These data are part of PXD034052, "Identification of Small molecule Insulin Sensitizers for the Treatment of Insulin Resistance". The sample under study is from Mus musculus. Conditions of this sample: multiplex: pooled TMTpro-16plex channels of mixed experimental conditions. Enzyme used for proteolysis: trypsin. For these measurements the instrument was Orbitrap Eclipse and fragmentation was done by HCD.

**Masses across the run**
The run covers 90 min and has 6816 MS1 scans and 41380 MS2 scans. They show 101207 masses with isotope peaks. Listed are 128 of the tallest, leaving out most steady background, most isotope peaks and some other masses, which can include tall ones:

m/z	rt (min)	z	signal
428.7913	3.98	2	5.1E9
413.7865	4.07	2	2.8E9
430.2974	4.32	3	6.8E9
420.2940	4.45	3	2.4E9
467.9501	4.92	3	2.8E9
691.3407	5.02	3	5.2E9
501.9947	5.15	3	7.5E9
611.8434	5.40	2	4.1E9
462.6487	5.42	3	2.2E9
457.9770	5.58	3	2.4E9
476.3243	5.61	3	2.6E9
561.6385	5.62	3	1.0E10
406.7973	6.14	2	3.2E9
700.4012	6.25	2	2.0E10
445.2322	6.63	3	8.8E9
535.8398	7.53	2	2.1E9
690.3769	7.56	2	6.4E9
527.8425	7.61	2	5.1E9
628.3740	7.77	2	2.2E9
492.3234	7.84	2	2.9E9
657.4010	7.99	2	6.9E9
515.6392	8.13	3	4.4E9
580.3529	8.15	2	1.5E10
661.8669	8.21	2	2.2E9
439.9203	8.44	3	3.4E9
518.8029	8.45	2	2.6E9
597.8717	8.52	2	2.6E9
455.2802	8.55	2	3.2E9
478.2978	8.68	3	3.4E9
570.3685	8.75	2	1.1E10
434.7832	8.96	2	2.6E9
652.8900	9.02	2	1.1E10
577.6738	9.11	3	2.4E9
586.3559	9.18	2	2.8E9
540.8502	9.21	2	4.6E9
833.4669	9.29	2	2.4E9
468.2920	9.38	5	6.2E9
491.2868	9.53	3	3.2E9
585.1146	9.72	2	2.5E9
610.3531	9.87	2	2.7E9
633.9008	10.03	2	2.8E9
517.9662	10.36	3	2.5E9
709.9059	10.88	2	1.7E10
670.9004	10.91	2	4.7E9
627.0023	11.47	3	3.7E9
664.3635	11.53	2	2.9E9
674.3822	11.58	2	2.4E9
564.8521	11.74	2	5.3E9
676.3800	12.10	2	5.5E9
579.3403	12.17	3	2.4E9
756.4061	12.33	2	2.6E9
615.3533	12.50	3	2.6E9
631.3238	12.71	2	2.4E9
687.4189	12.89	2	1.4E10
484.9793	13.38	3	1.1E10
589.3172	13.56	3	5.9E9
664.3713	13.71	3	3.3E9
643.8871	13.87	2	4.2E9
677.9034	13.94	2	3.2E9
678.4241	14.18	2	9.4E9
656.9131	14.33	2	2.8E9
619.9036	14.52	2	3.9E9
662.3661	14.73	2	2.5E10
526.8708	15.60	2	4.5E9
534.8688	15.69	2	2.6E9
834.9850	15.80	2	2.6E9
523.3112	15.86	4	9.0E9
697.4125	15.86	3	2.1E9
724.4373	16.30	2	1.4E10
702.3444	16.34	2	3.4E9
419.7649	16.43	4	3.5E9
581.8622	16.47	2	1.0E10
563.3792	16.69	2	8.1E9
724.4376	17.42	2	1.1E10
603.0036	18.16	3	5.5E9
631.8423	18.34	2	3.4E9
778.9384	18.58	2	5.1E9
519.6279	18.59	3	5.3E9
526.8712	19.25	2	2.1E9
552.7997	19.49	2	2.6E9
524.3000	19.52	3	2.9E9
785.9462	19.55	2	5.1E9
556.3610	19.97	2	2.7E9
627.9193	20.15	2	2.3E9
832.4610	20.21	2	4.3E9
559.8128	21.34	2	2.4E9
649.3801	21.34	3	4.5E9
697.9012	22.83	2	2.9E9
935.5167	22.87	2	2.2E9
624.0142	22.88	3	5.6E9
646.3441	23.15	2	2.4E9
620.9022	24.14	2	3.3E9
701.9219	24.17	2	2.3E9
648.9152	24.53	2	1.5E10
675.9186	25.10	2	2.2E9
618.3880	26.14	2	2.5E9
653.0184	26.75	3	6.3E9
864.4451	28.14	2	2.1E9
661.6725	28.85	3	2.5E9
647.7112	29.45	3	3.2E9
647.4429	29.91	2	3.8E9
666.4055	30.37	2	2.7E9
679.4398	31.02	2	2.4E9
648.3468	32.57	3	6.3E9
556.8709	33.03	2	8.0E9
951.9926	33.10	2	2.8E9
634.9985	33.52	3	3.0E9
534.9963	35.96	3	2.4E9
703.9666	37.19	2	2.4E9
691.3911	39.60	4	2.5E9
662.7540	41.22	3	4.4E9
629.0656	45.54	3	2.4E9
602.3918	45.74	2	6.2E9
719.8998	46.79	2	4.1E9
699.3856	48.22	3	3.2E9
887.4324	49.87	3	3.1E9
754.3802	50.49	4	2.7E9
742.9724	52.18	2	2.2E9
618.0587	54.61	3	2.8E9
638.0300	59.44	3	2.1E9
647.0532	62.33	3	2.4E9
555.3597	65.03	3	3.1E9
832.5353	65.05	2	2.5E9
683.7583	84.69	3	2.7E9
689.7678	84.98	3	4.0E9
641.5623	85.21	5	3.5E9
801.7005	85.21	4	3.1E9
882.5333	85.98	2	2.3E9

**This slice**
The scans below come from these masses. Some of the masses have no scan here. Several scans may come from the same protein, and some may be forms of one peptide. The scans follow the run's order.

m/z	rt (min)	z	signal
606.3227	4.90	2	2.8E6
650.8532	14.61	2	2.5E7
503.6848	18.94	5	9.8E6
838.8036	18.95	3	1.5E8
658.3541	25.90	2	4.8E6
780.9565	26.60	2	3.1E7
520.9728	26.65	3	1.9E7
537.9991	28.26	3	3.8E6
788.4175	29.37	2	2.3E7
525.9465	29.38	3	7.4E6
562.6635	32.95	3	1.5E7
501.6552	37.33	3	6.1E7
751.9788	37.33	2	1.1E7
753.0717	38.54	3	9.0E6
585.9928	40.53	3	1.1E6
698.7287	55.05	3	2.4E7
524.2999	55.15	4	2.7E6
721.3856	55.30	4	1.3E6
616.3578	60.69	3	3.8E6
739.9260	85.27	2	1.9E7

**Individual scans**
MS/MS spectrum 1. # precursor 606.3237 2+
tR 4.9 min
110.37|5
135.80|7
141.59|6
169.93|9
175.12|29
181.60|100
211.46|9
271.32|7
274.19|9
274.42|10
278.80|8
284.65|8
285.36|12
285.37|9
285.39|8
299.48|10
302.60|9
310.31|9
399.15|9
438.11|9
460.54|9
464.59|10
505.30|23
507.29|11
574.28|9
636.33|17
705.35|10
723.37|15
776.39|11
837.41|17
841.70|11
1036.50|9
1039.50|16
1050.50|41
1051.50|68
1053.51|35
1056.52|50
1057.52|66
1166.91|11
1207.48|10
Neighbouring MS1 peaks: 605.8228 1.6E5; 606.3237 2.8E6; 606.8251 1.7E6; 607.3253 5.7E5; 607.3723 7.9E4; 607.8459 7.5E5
Suggested sequence: [TMTpro]-MASENTVR (confidence 0.90)
Source protein: WD repeat-containing protein 44 (Wdr44, Q6NVE8)
Fragment matches: y1 (175.12), y2 (274.19), b2 (507.29), y6 (705.35), b4 (723.37), y7 (776.39), b5 (837.41)

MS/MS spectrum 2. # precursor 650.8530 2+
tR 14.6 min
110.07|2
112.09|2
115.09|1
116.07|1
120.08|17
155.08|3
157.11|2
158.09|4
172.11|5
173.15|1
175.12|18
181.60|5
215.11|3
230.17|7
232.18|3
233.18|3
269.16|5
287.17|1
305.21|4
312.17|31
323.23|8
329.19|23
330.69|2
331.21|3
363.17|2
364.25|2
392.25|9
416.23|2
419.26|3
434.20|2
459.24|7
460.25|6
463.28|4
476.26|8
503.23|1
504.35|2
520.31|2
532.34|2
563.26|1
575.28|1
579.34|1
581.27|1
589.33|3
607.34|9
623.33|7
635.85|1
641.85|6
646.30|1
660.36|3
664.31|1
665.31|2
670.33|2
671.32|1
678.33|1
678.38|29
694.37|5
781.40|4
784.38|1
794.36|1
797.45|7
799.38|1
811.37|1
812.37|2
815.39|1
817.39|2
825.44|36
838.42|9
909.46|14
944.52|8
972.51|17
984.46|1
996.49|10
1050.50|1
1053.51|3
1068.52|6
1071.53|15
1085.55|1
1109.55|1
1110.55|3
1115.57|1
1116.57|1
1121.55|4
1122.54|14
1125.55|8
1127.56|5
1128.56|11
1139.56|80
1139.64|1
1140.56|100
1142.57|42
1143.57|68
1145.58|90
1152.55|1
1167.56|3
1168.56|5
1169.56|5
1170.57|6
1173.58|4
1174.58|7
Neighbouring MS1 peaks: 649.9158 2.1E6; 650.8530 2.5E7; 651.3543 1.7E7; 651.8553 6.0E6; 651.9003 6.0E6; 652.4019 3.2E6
Suggested sequence: [TMTpro]-SAGSAFFPGR (confidence 0.99)
Source protein: Phenylalanine--tRNA ligase beta subunit (Farsb, Q9WUA2)
Fragment matches: immonium R-NH3 (112.09), immonium F (120.08), y1-H2O (157.11), y1-NH3 (158.09), y1 (175.12), y2-NH3 (215.11), whole tag (305.21), y5 2+ (312.17), y3 (329.19), internal-GSAF (363.17), a1 (364.25), b1 (392.25), y4-NH3 (459.24), b2 (463.28), y4 (476.26), b3 (520.31), a4 (579.34), b4-H2O (589.33), b4 (607.34), y5 (623.33), precursor-H2O 2+ (641.85), b5-H2O (660.36), b5 (678.38), y6 (694.37), y7 (781.40), a6 (797.45), b6 (825.44), y8 (838.42), y9 (909.46), a7 (944.52), b7 (972.51)

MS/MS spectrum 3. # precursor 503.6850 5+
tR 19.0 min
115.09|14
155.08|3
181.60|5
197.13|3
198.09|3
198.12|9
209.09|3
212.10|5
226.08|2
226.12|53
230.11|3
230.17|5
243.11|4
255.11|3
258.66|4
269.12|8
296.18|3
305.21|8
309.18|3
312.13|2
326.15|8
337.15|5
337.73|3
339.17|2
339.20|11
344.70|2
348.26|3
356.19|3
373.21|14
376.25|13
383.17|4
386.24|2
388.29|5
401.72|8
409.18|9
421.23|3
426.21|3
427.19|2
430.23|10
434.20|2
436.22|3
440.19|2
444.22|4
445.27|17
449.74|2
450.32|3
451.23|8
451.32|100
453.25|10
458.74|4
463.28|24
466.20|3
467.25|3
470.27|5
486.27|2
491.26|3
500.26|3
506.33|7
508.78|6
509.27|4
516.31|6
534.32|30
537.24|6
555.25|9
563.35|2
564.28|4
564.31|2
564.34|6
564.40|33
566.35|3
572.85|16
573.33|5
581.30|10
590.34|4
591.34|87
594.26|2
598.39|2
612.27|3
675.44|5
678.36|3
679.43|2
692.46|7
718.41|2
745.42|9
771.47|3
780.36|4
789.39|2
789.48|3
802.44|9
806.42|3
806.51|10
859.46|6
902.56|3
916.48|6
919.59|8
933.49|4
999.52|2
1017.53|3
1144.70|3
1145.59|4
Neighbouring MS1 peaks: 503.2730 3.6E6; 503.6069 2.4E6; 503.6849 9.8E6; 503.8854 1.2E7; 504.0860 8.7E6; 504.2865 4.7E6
Suggested sequence: [TMTpro]-ASAGPGGGGTQPQPQLNQLK[TMTpro] (confidence 0.99)
Source protein: Probable ATP-dependent RNA helicase DDX6 (Ddx6, P54823)
Fragment matches: internal-GP (155.08), internal-QP-CO (198.12), internal-GPG (212.10), internal-QP (226.12), internal-TQ (230.11), internal-NQ (243.11), internal-GPGG (269.12), whole tag (305.21), internal-PGGGG (326.15), internal-PQL (339.20), a1 (348.26), internal-QLN (356.19), b1 (376.25), internal-PGGGGT (427.19), b2-H2O (445.27), internal-QPQP (451.23), y1 (451.32), internal-PQLN (453.25), b2 (463.28), a3 (506.33), b3-H2O (516.31), b3 (534.32), a4 (563.35), internal-PQPQL (564.31), y7-NH3 2+ (564.34), y2 (564.40), y7 2+ (572.85), b4-H2O (573.33), internal-PQLNQ (581.30), b4 (591.34), y3-NH3 (675.44), internal-PQPQLN (678.36), y3 (692.46), b6 (745.42), y4-NH3 (789.48), b7 (802.44), y4 (806.51), b8 (859.46), y5-NH3 (902.56), b9 (916.48), y5 (919.59), b10-H2O (999.52), b10 (1017.53), y7 (1144.70), b11 (1145.59)

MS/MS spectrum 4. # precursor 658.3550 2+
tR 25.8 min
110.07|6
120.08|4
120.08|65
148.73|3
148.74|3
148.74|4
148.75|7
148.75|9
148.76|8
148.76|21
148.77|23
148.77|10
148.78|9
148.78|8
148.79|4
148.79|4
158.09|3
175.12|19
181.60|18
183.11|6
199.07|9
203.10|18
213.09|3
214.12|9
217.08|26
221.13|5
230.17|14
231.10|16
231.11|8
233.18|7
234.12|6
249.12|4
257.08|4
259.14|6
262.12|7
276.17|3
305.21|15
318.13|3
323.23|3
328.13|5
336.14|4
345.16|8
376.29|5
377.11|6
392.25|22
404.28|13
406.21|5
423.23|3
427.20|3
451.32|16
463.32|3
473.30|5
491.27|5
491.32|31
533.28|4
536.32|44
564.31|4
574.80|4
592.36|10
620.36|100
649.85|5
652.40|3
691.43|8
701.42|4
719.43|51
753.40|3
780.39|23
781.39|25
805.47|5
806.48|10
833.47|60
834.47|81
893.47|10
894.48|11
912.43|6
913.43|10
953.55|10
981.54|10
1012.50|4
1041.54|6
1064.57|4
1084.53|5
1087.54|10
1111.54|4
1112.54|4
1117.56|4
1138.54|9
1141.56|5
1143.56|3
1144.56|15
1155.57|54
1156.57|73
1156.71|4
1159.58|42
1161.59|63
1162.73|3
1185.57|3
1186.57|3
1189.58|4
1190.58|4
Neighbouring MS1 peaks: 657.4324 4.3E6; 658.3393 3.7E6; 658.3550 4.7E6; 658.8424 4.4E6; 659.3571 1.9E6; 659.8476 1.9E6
Suggested sequence: [TMTpro]-VC[Carbamidomethyl]TDLFTR (confidence 0.80) / other (confidence 0.20)
Source protein: Probable ATP-dependent RNA helicase DDX6 (Ddx6, P54823), if the peptide is right
Fragment matches: immonium F (120.08), y1-NH3 (158.09), y1 (175.12), y2-NH3 (259.14), y2 (276.17), whole tag (305.21), a1 (376.29), b1 (404.28), y3-NH3 (406.21), y3 (423.23), y4 (536.32), b2 (564.31), b4 (780.39), b5 (893.47), b5 M+1 (894.48), y7 (912.43)

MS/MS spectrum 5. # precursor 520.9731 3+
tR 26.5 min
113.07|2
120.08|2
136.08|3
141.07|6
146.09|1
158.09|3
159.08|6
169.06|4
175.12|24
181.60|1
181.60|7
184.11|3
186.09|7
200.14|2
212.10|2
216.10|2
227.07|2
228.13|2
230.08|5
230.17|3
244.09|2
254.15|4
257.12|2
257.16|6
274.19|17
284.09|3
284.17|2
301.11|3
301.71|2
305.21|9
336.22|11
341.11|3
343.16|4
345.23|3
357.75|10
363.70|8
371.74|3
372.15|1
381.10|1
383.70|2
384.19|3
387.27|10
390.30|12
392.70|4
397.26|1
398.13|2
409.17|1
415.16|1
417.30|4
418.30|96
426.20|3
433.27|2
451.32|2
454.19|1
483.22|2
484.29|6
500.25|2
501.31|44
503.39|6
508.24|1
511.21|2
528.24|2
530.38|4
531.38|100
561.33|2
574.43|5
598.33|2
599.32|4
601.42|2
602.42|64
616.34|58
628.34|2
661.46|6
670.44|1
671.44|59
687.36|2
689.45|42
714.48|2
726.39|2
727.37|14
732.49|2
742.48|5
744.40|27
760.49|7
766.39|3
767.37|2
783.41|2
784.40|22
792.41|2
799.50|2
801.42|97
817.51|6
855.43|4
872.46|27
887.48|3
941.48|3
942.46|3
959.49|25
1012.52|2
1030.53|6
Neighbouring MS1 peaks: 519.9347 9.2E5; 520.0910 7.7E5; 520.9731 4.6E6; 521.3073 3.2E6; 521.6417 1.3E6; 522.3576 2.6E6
Suggested sequence: [TMTpro]-LLASAGQDNIVR (confidence 0.99)
Source protein: WD repeat-containing protein 44 (Wdr44, Q6NVE8)
Fragment matches: internal-AS-H2O (141.07), y1-NH3 (158.09), internal-AS (159.08), y1 (175.12), internal-GQ (186.09), internal-NI-CO (200.14), internal-SAG (216.10), internal-NI (228.13), internal-DN (230.08), internal-QD (244.09), internal-AGQ (257.12), y2-NH3 (257.16), y2 (274.19), internal-GQD (301.11), whole tag (305.21), internal-DNI (343.16), y6-H2O 2+ (363.70), internal-AGQD (372.15), y3 (387.27), a1 (390.30), y7-NH3 2+ (392.70), internal-GQDN (415.16), b1 (418.30), y4-NH3 (484.29), y4 (501.31), a2 (503.39), b2 (531.38), a3 (574.43), y5-H2O (598.33), y5-NH3 (599.32), b3 (602.42), y5 (616.34), a4 (661.46), b4-H2O (671.44), b4 (689.45), y6-H2O (726.39), y6-NH3 (727.37), a5 (732.49), b5-H2O (742.48), y6 (744.40), b5 (760.49), y7-H2O (783.41), y7-NH3 (784.40), b6-H2O (799.50), y7 (801.42), b6 (817.51), y8-NH3 (855.43), y8 (872.46), y9-H2O (941.48), y9-NH3 (942.46), y9 (959.49), y10-H2O (1012.52), y10 (1030.53)

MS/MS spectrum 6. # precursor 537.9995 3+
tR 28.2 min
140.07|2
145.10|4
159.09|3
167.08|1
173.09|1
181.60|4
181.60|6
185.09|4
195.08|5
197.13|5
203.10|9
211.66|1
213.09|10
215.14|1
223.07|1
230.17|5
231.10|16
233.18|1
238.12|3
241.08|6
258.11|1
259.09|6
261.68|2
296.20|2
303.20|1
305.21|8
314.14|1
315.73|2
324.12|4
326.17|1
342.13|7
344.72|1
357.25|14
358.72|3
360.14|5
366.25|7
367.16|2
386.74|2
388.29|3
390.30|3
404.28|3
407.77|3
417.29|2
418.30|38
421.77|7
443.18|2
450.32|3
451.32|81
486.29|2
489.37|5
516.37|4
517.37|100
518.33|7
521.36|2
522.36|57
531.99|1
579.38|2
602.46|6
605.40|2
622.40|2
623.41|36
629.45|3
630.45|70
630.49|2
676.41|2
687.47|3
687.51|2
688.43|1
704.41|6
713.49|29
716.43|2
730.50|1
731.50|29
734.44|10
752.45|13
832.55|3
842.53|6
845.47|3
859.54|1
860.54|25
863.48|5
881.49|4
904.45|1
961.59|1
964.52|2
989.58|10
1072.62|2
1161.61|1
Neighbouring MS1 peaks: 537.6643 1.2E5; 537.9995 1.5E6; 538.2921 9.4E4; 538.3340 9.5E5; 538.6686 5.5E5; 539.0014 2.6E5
Suggested sequence: [TMTpro]-LVITEETAK[TMTpro] (confidence 0.99)
Source protein: Phenylalanine--tRNA ligase beta subunit (Farsb, Q9WUA2)
Fragment matches: internal-TA-CO (145.10), internal-TA (173.09), internal-IT-H2O (197.13), internal-TE-CO (203.10), internal-TE-H2O (213.09), internal-IT (215.14), internal-TE (231.10), internal-EE-H2O (241.08), internal-EE (259.09), y2 2+ (261.68), y3-H2O 2+ (303.20), whole tag (305.21), internal-TEE-H2O (342.13), internal-TEE (360.14), a1 (390.30), b1 (418.30), y1 (451.32), a2 (489.37), b2 (517.37), y2 (522.36), precursor-H2O 3+ (531.99), a3 (602.46), y3-H2O (605.40), y3 (623.41), b3 (630.45), b4-H2O (713.49), b4 (731.50), y4-H2O (734.44), y4 (752.45), a5 (832.55), b5-H2O (842.53), b5 (860.54), y5-H2O (863.48), y5 (881.49), a6 (961.59), y6-H2O (964.52), b6 (989.58), b7-H2O (1072.62)

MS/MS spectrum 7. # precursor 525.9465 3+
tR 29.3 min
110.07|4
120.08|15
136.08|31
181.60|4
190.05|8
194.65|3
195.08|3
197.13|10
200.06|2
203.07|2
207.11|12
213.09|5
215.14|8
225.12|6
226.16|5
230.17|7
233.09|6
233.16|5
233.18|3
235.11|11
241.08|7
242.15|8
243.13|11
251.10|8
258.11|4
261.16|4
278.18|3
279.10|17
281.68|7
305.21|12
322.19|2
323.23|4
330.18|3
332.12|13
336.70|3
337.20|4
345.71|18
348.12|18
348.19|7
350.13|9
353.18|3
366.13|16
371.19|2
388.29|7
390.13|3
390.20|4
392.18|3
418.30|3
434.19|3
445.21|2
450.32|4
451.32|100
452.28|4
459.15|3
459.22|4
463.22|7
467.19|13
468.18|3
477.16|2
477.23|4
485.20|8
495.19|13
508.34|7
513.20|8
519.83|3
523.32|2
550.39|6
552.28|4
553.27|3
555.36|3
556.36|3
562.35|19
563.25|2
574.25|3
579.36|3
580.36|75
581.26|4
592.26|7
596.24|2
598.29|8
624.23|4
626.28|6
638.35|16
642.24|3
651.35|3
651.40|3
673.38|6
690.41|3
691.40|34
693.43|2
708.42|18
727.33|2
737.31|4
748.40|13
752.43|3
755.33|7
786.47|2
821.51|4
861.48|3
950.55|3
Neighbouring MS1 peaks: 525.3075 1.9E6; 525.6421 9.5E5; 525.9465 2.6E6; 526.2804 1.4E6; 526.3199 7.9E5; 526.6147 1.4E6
Suggested sequence: YDSFIELQEK[TMTpro] (confidence 0.99)
Source protein: Phenylalanine--tRNA ligase beta subunit (Farsb, Q9WUA2)
Fragment matches: immonium F (120.08), immonium Y (136.08), internal-DS (203.07), internal-SF-CO (207.11), internal-IE-CO (215.14), internal-IE-H2O (225.12), y1 2+ (226.16), internal-FI-CO (233.16), internal-SF (235.11), internal-LQ (242.15), internal-IE (243.13), a2 (251.10), internal-QE (258.11), internal-FI (261.16), b2 (279.10), y2-H2O 2+ (281.68), whole tag (305.21), internal-SFI-H2O (330.18), internal-DSF-H2O (332.12), y3-H2O 2+ (345.71), b3-H2O (348.12), internal-SFI (348.19), internal-DSF (350.13), internal-ELQ-H2O (353.18), b3 (366.13), internal-ELQ (371.19), internal-FIE (390.20), y1 (451.32), internal-DSFI (463.22), internal-SFIE (477.23), a4 (485.20), b4-H2O (495.19), b4 (513.20), y6-H2O 2+ (523.32), y2-H2O (562.35), y2 (580.36), a5 (598.29), b5 (626.28), y3-H2O (690.41), y3-NH3 (691.40), y3 (708.42), a6 (727.33), b6-H2O (737.31), b6 (755.33), y4 (821.51), y5 (950.55)

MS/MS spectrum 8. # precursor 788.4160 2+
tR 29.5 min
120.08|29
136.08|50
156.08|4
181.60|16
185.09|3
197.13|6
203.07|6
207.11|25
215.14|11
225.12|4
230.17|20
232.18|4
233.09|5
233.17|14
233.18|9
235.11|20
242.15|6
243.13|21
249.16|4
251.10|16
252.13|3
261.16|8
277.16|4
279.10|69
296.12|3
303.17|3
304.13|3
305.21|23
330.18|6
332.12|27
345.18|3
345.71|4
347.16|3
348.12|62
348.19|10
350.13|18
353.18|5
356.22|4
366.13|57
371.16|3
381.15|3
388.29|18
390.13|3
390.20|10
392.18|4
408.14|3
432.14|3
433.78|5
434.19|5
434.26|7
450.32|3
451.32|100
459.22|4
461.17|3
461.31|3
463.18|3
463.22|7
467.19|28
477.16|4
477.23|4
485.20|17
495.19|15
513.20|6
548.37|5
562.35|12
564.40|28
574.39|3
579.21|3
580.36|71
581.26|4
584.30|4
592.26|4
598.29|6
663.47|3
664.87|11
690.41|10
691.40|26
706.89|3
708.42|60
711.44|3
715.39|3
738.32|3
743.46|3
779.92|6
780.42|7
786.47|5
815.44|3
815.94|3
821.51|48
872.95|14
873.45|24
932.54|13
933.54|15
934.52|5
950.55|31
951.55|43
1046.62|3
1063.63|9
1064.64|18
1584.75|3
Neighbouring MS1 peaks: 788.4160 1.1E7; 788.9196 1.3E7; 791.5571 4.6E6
Same neutral mass as scan 7, in a different charge state and at about the same time. Shared peaks include that scan's b2, b3, b4, y1, y2, y3, y4 and y5.
Suggested sequence: YDSFIELQEK[TMTpro] (confidence 0.99)
Source protein: Phenylalanine--tRNA ligase beta subunit (Farsb, Q9WUA2)
Fragment matches: immonium F (120.08), immonium Y (136.08), internal-DS (203.07), internal-SF-CO (207.11), internal-IE-CO (215.14), internal-IE-H2O (225.12), internal-FI-CO (233.17), internal-SF (235.11), internal-LQ (242.15), internal-IE (243.13), a2 (251.10), internal-FI (261.16), b2 (279.10), whole tag (305.21), internal-SFI-H2O (330.18), internal-DSF-H2O (332.12), b3-H2O (348.12), internal-SFI (348.19), internal-DSF (350.13), internal-IEL (356.22), b3 (366.13), internal-FIE (390.20), y1 (451.32), internal-DSFI (463.22), internal-SFIE (477.23), a4 (485.20), b4-H2O (495.19), b4 (513.20), y2-H2O (562.35), y2 (580.36), y3-H2O (690.41), y3-NH3 (691.40), y9 2+ (706.89), y3 (708.42), y4 (821.51), y5-H2O (932.54), y5-H2O M+1 (933.54), y5 (950.55), y6-NH3 (1046.62), y6 (1063.63)

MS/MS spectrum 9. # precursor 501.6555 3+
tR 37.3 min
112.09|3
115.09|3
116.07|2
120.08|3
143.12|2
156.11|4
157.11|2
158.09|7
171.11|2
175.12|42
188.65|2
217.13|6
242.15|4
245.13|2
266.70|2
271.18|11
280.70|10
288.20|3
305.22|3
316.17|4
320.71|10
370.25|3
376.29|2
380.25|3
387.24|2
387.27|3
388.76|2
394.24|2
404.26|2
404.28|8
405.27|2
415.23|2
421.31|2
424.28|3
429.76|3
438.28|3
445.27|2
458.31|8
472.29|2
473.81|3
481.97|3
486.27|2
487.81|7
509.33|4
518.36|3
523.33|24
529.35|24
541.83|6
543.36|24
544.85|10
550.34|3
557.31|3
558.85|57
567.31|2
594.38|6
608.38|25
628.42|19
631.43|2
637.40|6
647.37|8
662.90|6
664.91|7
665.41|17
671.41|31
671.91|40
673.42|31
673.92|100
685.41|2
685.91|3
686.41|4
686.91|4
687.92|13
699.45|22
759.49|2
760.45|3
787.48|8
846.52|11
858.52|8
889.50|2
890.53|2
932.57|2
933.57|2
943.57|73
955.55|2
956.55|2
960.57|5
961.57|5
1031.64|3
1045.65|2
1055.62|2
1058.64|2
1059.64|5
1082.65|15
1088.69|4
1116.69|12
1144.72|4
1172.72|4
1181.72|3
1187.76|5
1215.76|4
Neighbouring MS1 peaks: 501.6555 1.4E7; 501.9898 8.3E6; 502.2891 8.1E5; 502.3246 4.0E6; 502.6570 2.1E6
Suggested sequence: [TMTpro]-VRPFAVAAVLR (confidence 0.99)
Source protein: Phenylalanine--tRNA ligase beta subunit (Farsb, Q9WUA2)
Fragment matches: immonium R-NH3 (112.09), immonium F (120.08), internal-AV-CO (143.12), y1-H2O (157.11), y1-NH3 (158.09), internal-AV (171.11), y1 (175.12), internal-PF-CO (217.13), internal-AVA (242.15), internal-PF (245.13), y2-NH3 (271.18), b2 2+ (280.70), y2 (288.20), whole tag (305.22), internal-PFA (316.17), b3-NH3 2+ (320.71), y3-NH3 (370.25), a1 (376.29), y3 (387.27), b4-NH3 2+ (394.24), b1 (404.28), internal-PFAV (415.23), b5-NH3 2+ (429.76), b5 2+ (438.28), y4 (458.31), y9 2+ (472.29), internal-PFAVA (486.27), b6 2+ (487.81), b7 2+ (523.33), y5 (529.35), y10-NH3 2+ (541.83), b2-NH3 (543.36), y10 2+ (550.34), internal-PFAVAA (557.31), b8 2+ (558.85), b9 2+ (608.38), y6 (628.42), y7 (699.45), b4-NH3 (787.48), y8 (846.52), b5-NH3 (858.52), y9 (943.57), b7 (1045.65), y10-NH3 (1082.65), a8 (1088.69), b8 (1116.69), a9 (1187.76), b9 (1215.76)

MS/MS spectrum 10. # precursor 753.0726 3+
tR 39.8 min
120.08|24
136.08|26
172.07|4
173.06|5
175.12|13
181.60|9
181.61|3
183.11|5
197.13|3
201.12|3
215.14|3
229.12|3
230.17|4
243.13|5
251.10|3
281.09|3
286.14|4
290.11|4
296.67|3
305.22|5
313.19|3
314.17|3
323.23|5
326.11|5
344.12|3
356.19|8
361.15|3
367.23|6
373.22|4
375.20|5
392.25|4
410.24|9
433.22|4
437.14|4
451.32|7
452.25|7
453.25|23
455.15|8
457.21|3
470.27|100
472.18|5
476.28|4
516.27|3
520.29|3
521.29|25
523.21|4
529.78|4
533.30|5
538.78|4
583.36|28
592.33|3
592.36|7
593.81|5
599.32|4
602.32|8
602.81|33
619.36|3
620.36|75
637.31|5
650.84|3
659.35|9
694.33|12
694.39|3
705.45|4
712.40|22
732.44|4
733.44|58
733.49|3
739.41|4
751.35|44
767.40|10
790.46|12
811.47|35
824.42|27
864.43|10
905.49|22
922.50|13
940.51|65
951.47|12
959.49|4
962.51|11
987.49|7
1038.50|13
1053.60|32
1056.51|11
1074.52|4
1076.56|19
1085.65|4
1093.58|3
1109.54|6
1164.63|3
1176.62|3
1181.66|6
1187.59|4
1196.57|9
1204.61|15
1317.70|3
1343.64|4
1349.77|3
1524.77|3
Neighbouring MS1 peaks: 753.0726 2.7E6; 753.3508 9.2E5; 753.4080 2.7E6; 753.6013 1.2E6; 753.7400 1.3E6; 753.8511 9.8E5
Suggested sequence: [TMTpro]-SEVIGDGNQIEVEIPPTR (confidence 0.99)
Source protein: Phenylalanine--tRNA ligase beta subunit (Farsb, Q9WUA2)
Fragment matches: internal-GN (172.07), internal-GD (173.06), y1 (175.12), internal-EV-CO (201.12), internal-IE-CO (215.14), internal-EV (229.12), internal-IE (243.13), internal-IGD (286.14), whole tag (305.22), internal-GDGN (344.12), y3-NH3 (356.19), y3 (373.22), b1 (392.25), y4-NH3 (453.25), y4 (470.27), b2 (521.29), y5 (583.36), a3 (592.36), b3 (620.36), y6-H2O (694.39), a4 (705.45), y6 (712.40), b4 (733.44), b5 (790.46), y7 (811.47), b6 (905.49), y8-H2O (922.50), y8 (940.51), b7 (962.51), y9 (1053.60), b8 (1076.56), y10-NH3 (1164.63), a9 (1176.62), y10 (1181.66), b9-NH3 (1187.59), b9 (1204.61), b10 (1317.70), y14 (1524.77)

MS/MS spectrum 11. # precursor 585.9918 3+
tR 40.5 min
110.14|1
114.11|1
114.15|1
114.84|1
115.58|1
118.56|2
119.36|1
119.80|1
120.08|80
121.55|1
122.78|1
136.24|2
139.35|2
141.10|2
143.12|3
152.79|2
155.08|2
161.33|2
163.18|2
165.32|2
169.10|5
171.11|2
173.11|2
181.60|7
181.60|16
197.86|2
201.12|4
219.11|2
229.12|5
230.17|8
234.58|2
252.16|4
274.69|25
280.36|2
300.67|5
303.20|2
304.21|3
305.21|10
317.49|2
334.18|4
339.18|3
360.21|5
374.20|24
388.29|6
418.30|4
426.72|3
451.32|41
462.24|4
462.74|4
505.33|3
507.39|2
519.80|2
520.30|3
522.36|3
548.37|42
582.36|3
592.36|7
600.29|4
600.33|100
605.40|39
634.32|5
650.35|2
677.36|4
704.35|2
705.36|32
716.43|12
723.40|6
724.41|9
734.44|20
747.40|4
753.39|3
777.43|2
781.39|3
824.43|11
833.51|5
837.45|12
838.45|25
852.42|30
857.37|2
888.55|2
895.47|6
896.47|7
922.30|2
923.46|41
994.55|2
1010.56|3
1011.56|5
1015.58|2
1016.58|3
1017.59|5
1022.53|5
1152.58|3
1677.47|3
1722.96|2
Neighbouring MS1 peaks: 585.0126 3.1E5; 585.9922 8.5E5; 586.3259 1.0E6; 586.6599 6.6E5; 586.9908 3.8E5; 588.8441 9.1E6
Suggested sequence: no reliable match

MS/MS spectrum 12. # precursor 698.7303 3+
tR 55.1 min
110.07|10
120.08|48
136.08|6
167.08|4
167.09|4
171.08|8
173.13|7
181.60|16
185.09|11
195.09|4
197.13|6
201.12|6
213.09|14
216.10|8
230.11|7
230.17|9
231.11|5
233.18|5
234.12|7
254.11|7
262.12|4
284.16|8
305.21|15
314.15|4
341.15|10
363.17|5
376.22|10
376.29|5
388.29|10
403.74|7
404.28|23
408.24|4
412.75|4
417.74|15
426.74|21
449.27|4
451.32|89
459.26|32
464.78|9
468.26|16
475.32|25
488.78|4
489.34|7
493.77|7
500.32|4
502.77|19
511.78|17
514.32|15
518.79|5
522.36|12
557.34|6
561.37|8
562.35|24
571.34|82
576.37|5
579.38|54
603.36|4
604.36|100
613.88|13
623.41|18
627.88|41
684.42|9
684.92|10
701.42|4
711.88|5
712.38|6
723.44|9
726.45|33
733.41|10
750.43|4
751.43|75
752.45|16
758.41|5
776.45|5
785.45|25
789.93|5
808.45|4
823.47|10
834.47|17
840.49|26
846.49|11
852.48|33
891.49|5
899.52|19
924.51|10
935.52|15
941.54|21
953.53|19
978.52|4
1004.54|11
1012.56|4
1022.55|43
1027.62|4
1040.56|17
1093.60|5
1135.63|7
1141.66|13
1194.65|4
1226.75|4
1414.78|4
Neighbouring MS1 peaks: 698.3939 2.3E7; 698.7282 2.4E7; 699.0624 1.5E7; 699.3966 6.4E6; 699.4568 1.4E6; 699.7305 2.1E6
Suggested sequence: [TMTpro]-VAEFTTSLTNFQK[TMTpro] (confidence 0.99)
Source protein: Syntaxin-7 (Stx7, O70439)
Fragment matches: immonium F (120.08), internal-SL-CO (173.13), internal-SL (201.12), internal-TN (216.10), internal-NF-CO (234.12), internal-NF (262.12), whole tag (305.21), internal-TNF (363.17), a1 (376.29), b1 (404.28), y1 (451.32), b2 (475.32), y2-H2O (561.37), y2-NH3 (562.35), y7 2+ (571.34), a3 (576.37), y2 (579.38), b3 (604.36), a4 (723.44), y3 (726.45), b4 (751.43), y4-NH3 (823.47), b5-H2O (834.47), y4 (840.49), b5 (852.48), y5-NH3 (924.51), b6-H2O (935.52), y5 (941.54), b6 (953.53), a7 (1012.56), b7-H2O (1022.55), b7 (1040.56), b8-H2O (1135.63), y7 (1141.66)

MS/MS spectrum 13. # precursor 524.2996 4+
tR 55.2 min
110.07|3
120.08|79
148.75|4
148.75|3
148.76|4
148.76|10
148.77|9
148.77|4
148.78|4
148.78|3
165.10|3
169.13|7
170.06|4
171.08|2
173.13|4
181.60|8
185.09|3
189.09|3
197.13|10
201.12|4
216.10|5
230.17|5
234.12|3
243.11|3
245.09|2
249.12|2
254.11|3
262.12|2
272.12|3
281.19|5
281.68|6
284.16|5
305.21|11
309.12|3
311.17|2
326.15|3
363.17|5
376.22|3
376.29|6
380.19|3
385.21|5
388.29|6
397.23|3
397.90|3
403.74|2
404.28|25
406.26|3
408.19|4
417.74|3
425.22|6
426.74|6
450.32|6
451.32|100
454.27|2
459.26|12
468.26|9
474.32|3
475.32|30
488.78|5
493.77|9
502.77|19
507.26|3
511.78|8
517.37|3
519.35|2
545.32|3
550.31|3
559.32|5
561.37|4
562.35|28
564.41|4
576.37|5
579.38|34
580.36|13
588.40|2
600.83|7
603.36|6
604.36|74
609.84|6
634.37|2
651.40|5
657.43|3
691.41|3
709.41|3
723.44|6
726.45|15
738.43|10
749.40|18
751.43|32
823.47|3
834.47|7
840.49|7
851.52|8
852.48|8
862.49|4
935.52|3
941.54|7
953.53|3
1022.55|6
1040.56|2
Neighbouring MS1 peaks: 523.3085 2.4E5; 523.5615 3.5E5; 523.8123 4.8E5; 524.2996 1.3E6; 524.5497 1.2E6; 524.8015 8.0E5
The same neutral mass as scan 12, at another charge and at about the same time. Recurring here: that scan's b5, b6, b7, y1, y2, y3, y4 and y5.
Suggested sequence: [TMTpro]-VAEFTTSLTNFQK[TMTpro] (confidence 0.99)
Source protein: Syntaxin-7 (Stx7, O70439)
Fragment matches: immonium F (120.08), internal-TS-H2O (171.08), internal-SL-CO (173.13), internal-TS (189.09), internal-SL (201.12), internal-TN (216.10), internal-NF-CO (234.12), internal-FT (249.12), internal-NF (262.12), y2-NH3 2+ (281.68), whole tag (305.21), internal-TNF (363.17), a1 (376.29), b1 (404.28), y1 (451.32), b2 (475.32), y2-H2O (561.37), y2-NH3 (562.35), a3 (576.37), y2 (579.38), b3 (604.36), a4 (723.44), y3 (726.45), b4 (751.43), y4-NH3 (823.47), b5-H2O (834.47), y4 (840.49), b5 (852.48), b6-H2O (935.52), y5 (941.54), b6 (953.53), b7-H2O (1022.55), b7 (1040.56)

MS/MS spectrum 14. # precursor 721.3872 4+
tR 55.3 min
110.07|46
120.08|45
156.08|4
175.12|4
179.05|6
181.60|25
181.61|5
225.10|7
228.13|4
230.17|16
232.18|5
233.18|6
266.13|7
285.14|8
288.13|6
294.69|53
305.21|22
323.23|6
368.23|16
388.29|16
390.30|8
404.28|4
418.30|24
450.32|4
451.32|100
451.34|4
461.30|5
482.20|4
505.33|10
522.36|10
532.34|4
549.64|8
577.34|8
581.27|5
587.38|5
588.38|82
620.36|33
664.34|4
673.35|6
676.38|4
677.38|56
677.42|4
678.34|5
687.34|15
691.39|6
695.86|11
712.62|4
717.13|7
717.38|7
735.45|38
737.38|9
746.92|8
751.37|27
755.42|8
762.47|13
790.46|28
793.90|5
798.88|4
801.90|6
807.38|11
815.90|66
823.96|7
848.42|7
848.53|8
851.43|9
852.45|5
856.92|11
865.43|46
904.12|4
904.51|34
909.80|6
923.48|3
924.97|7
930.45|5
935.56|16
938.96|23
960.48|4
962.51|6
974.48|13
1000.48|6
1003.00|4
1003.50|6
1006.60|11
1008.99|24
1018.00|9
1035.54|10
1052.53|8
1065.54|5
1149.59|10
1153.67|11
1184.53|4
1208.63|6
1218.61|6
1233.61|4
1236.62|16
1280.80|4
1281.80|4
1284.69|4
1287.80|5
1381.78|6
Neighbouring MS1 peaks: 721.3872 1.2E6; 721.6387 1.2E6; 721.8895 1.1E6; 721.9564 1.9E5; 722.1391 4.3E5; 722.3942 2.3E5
Suggested sequence: [TMTpro]-ISDGINMNSHQEVFASLFHK[TMTpro] (confidence 0.99)
Source protein: Inverted formin-2 (Inf2, Q0GNC1)
Fragment matches: immonium H (110.07), immonium F (120.08), internal-SH (225.10), internal-IN (228.13), internal-HQ (266.13), internal-FH (285.14), y2 2+ (294.69), whole tag (305.21), y3 2+ (368.23), a1 (390.30), b1 (418.30), y1 (451.32), internal-SHQE (482.20), b2 (505.33), y11 3+ (549.64), y7 2+ (577.34), y2 (588.38), b3 (620.36), b4 (677.38), b10-H2O 2+ (678.34), b10 2+ (687.34), y9 2+ (691.39), precursor-NH3 4+ (717.13), precursor-NH3 4+ M+1 (717.38), y3 (735.45), y10-NH3 2+ (746.92), b11 2+ (751.37), y10 2+ (755.42), a5 (762.47), b5 (790.46), b12-NH3 2+ (807.38), b12 2+ (815.90), y11 2+ (823.96), y4 (848.53), b13-NH3 2+ (856.92), b13 2+ (865.43), b6 (904.51), b14-NH3 2+ (930.45), y5 (935.56), b14 2+ (938.96), b15 2+ (974.48), y6 (1006.60), b16-H2O 2+ (1008.99), b16 2+ (1018.00), b7 (1035.54), b17-H2O 2+ (1065.54), b8 (1149.59), y7 (1153.67), a9 (1208.63), b9-H2O (1218.61), b9 (1236.62), y9 (1381.78)

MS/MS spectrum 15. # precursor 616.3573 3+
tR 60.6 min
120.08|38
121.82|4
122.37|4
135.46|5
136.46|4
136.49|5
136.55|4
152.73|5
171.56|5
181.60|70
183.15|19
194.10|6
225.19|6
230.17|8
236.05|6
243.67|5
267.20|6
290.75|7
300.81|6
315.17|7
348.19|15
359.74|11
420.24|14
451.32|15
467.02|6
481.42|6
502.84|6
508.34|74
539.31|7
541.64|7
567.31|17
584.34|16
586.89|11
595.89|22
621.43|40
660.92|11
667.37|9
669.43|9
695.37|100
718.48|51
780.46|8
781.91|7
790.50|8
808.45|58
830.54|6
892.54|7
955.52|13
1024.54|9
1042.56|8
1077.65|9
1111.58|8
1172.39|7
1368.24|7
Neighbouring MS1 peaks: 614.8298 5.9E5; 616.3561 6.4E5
Suggested sequence: [TMTpro]-DFQLFSSPLGK[TMTpro] (confidence 0.99)
Source protein: Serotransferrin (Tf, Q921I1)
Fragment matches: immonium F (120.08), y4 2+ (359.74), b1 (420.24), y1 (451.32), y2 (508.34), a2 (539.31), b2 (567.31), y3 (621.43), a3 (667.37), b3 (695.37), y4 (718.48), a4 (780.46), b4 (808.45), y6 (892.54), b5 (955.52), b6-H2O (1024.54), b6 (1042.56), b7-H2O (1111.58)

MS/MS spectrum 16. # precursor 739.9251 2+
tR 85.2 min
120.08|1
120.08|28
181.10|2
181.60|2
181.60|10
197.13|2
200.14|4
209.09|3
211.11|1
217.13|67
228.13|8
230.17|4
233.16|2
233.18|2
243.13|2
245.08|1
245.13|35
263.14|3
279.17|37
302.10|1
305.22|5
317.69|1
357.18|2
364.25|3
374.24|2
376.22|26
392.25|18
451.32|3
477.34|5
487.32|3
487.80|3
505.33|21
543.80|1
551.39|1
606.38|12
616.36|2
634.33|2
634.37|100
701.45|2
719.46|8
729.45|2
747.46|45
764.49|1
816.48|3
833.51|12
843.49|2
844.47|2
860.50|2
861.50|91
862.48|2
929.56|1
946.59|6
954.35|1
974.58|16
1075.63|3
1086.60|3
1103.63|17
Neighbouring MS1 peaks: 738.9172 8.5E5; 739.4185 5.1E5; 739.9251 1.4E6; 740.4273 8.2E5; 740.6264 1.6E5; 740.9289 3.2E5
Suggested sequence: [TMTpro]-SLEINIEPFL (confidence 0.99)
Source protein: Phenylalanine--tRNA ligase beta subunit (Farsb, Q9WUA2)
Fragment matches: immonium F (120.08), internal-IN-CO (200.14), internal-PF-CO (217.13), internal-IN (228.13), internal-LE (243.13), internal-PF (245.13), y2 (279.17), whole tag (305.22), internal-EIN (357.18), a1 (364.25), y3 (376.22), b1 (392.25), a2 (477.34), b2-H2O (487.32), b2 (505.33), a3 (606.38), b3-H2O (616.36), b3 (634.37), a4 (719.46), b4-H2O (729.45), b4 (747.46), a5 (833.51), b5-H2O (843.49), b5-NH3 (844.47), b5 (861.50), a6 (946.59), b6 (974.58), a7 (1075.63), b7-NH3 (1086.60), b7 (1103.63)

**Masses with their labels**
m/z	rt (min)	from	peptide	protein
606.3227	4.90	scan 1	[TMTpro]-MASENTVR	Wdr44
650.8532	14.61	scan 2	[TMTpro]-SAGSAFFPGR	Farsb
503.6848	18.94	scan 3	[TMTpro]-ASAGPGGGGTQPQPQLNQLK[TMTpro]	Ddx6
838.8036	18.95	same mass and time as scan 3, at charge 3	[TMTpro]-ASAGPGGGGTQPQPQLNQLK[TMTpro]	Ddx6
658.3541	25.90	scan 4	[TMTpro]-VC[Carbamidomethyl]TDLFTR (uncertain)	Ddx6, if the peptide is right
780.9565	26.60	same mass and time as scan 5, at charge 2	[TMTpro]-LLASAGQDNIVR	Wdr44
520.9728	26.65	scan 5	[TMTpro]-LLASAGQDNIVR	Wdr44
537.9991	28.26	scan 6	[TMTpro]-LVITEETAK[TMTpro]	Farsb
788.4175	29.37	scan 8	YDSFIELQEK[TMTpro]	Farsb
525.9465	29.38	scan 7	YDSFIELQEK[TMTpro]	Farsb
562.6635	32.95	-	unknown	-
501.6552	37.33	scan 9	[TMTpro]-VRPFAVAAVLR	Farsb
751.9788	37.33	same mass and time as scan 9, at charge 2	[TMTpro]-VRPFAVAAVLR	Farsb
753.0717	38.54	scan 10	[TMTpro]-SEVIGDGNQIEVEIPPTR	Farsb
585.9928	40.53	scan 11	unknown	-
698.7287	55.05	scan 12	[TMTpro]-VAEFTTSLTNFQK[TMTpro]	Stx7
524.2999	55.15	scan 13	[TMTpro]-VAEFTTSLTNFQK[TMTpro]	Stx7
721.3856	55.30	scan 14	[TMTpro]-ISDGINMNSHQEVFASLFHK[TMTpro]	Inf2
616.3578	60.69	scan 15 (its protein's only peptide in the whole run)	[TMTpro]-DFQLFSSPLGK[TMTpro]	Tf (rests on one peptide)
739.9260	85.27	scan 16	[TMTpro]-SLEINIEPFL	Farsb

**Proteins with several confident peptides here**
- Scans 1 and 5: 2 peptides of WD repeat-containing protein 44 (Wdr44, Q6NVE8). These scans cover residues 293-300 and 527-538 of its 915 residues.
- Scans 2, 6, 7, 8, 9, 10 and 16: 6 peptides of Phenylalanine--tRNA ligase beta subunit (Farsb, Q9WUA2). These scans cover residues 108-127, 136-145, 338-355, 538-547 and 580-589 of its 589 residues.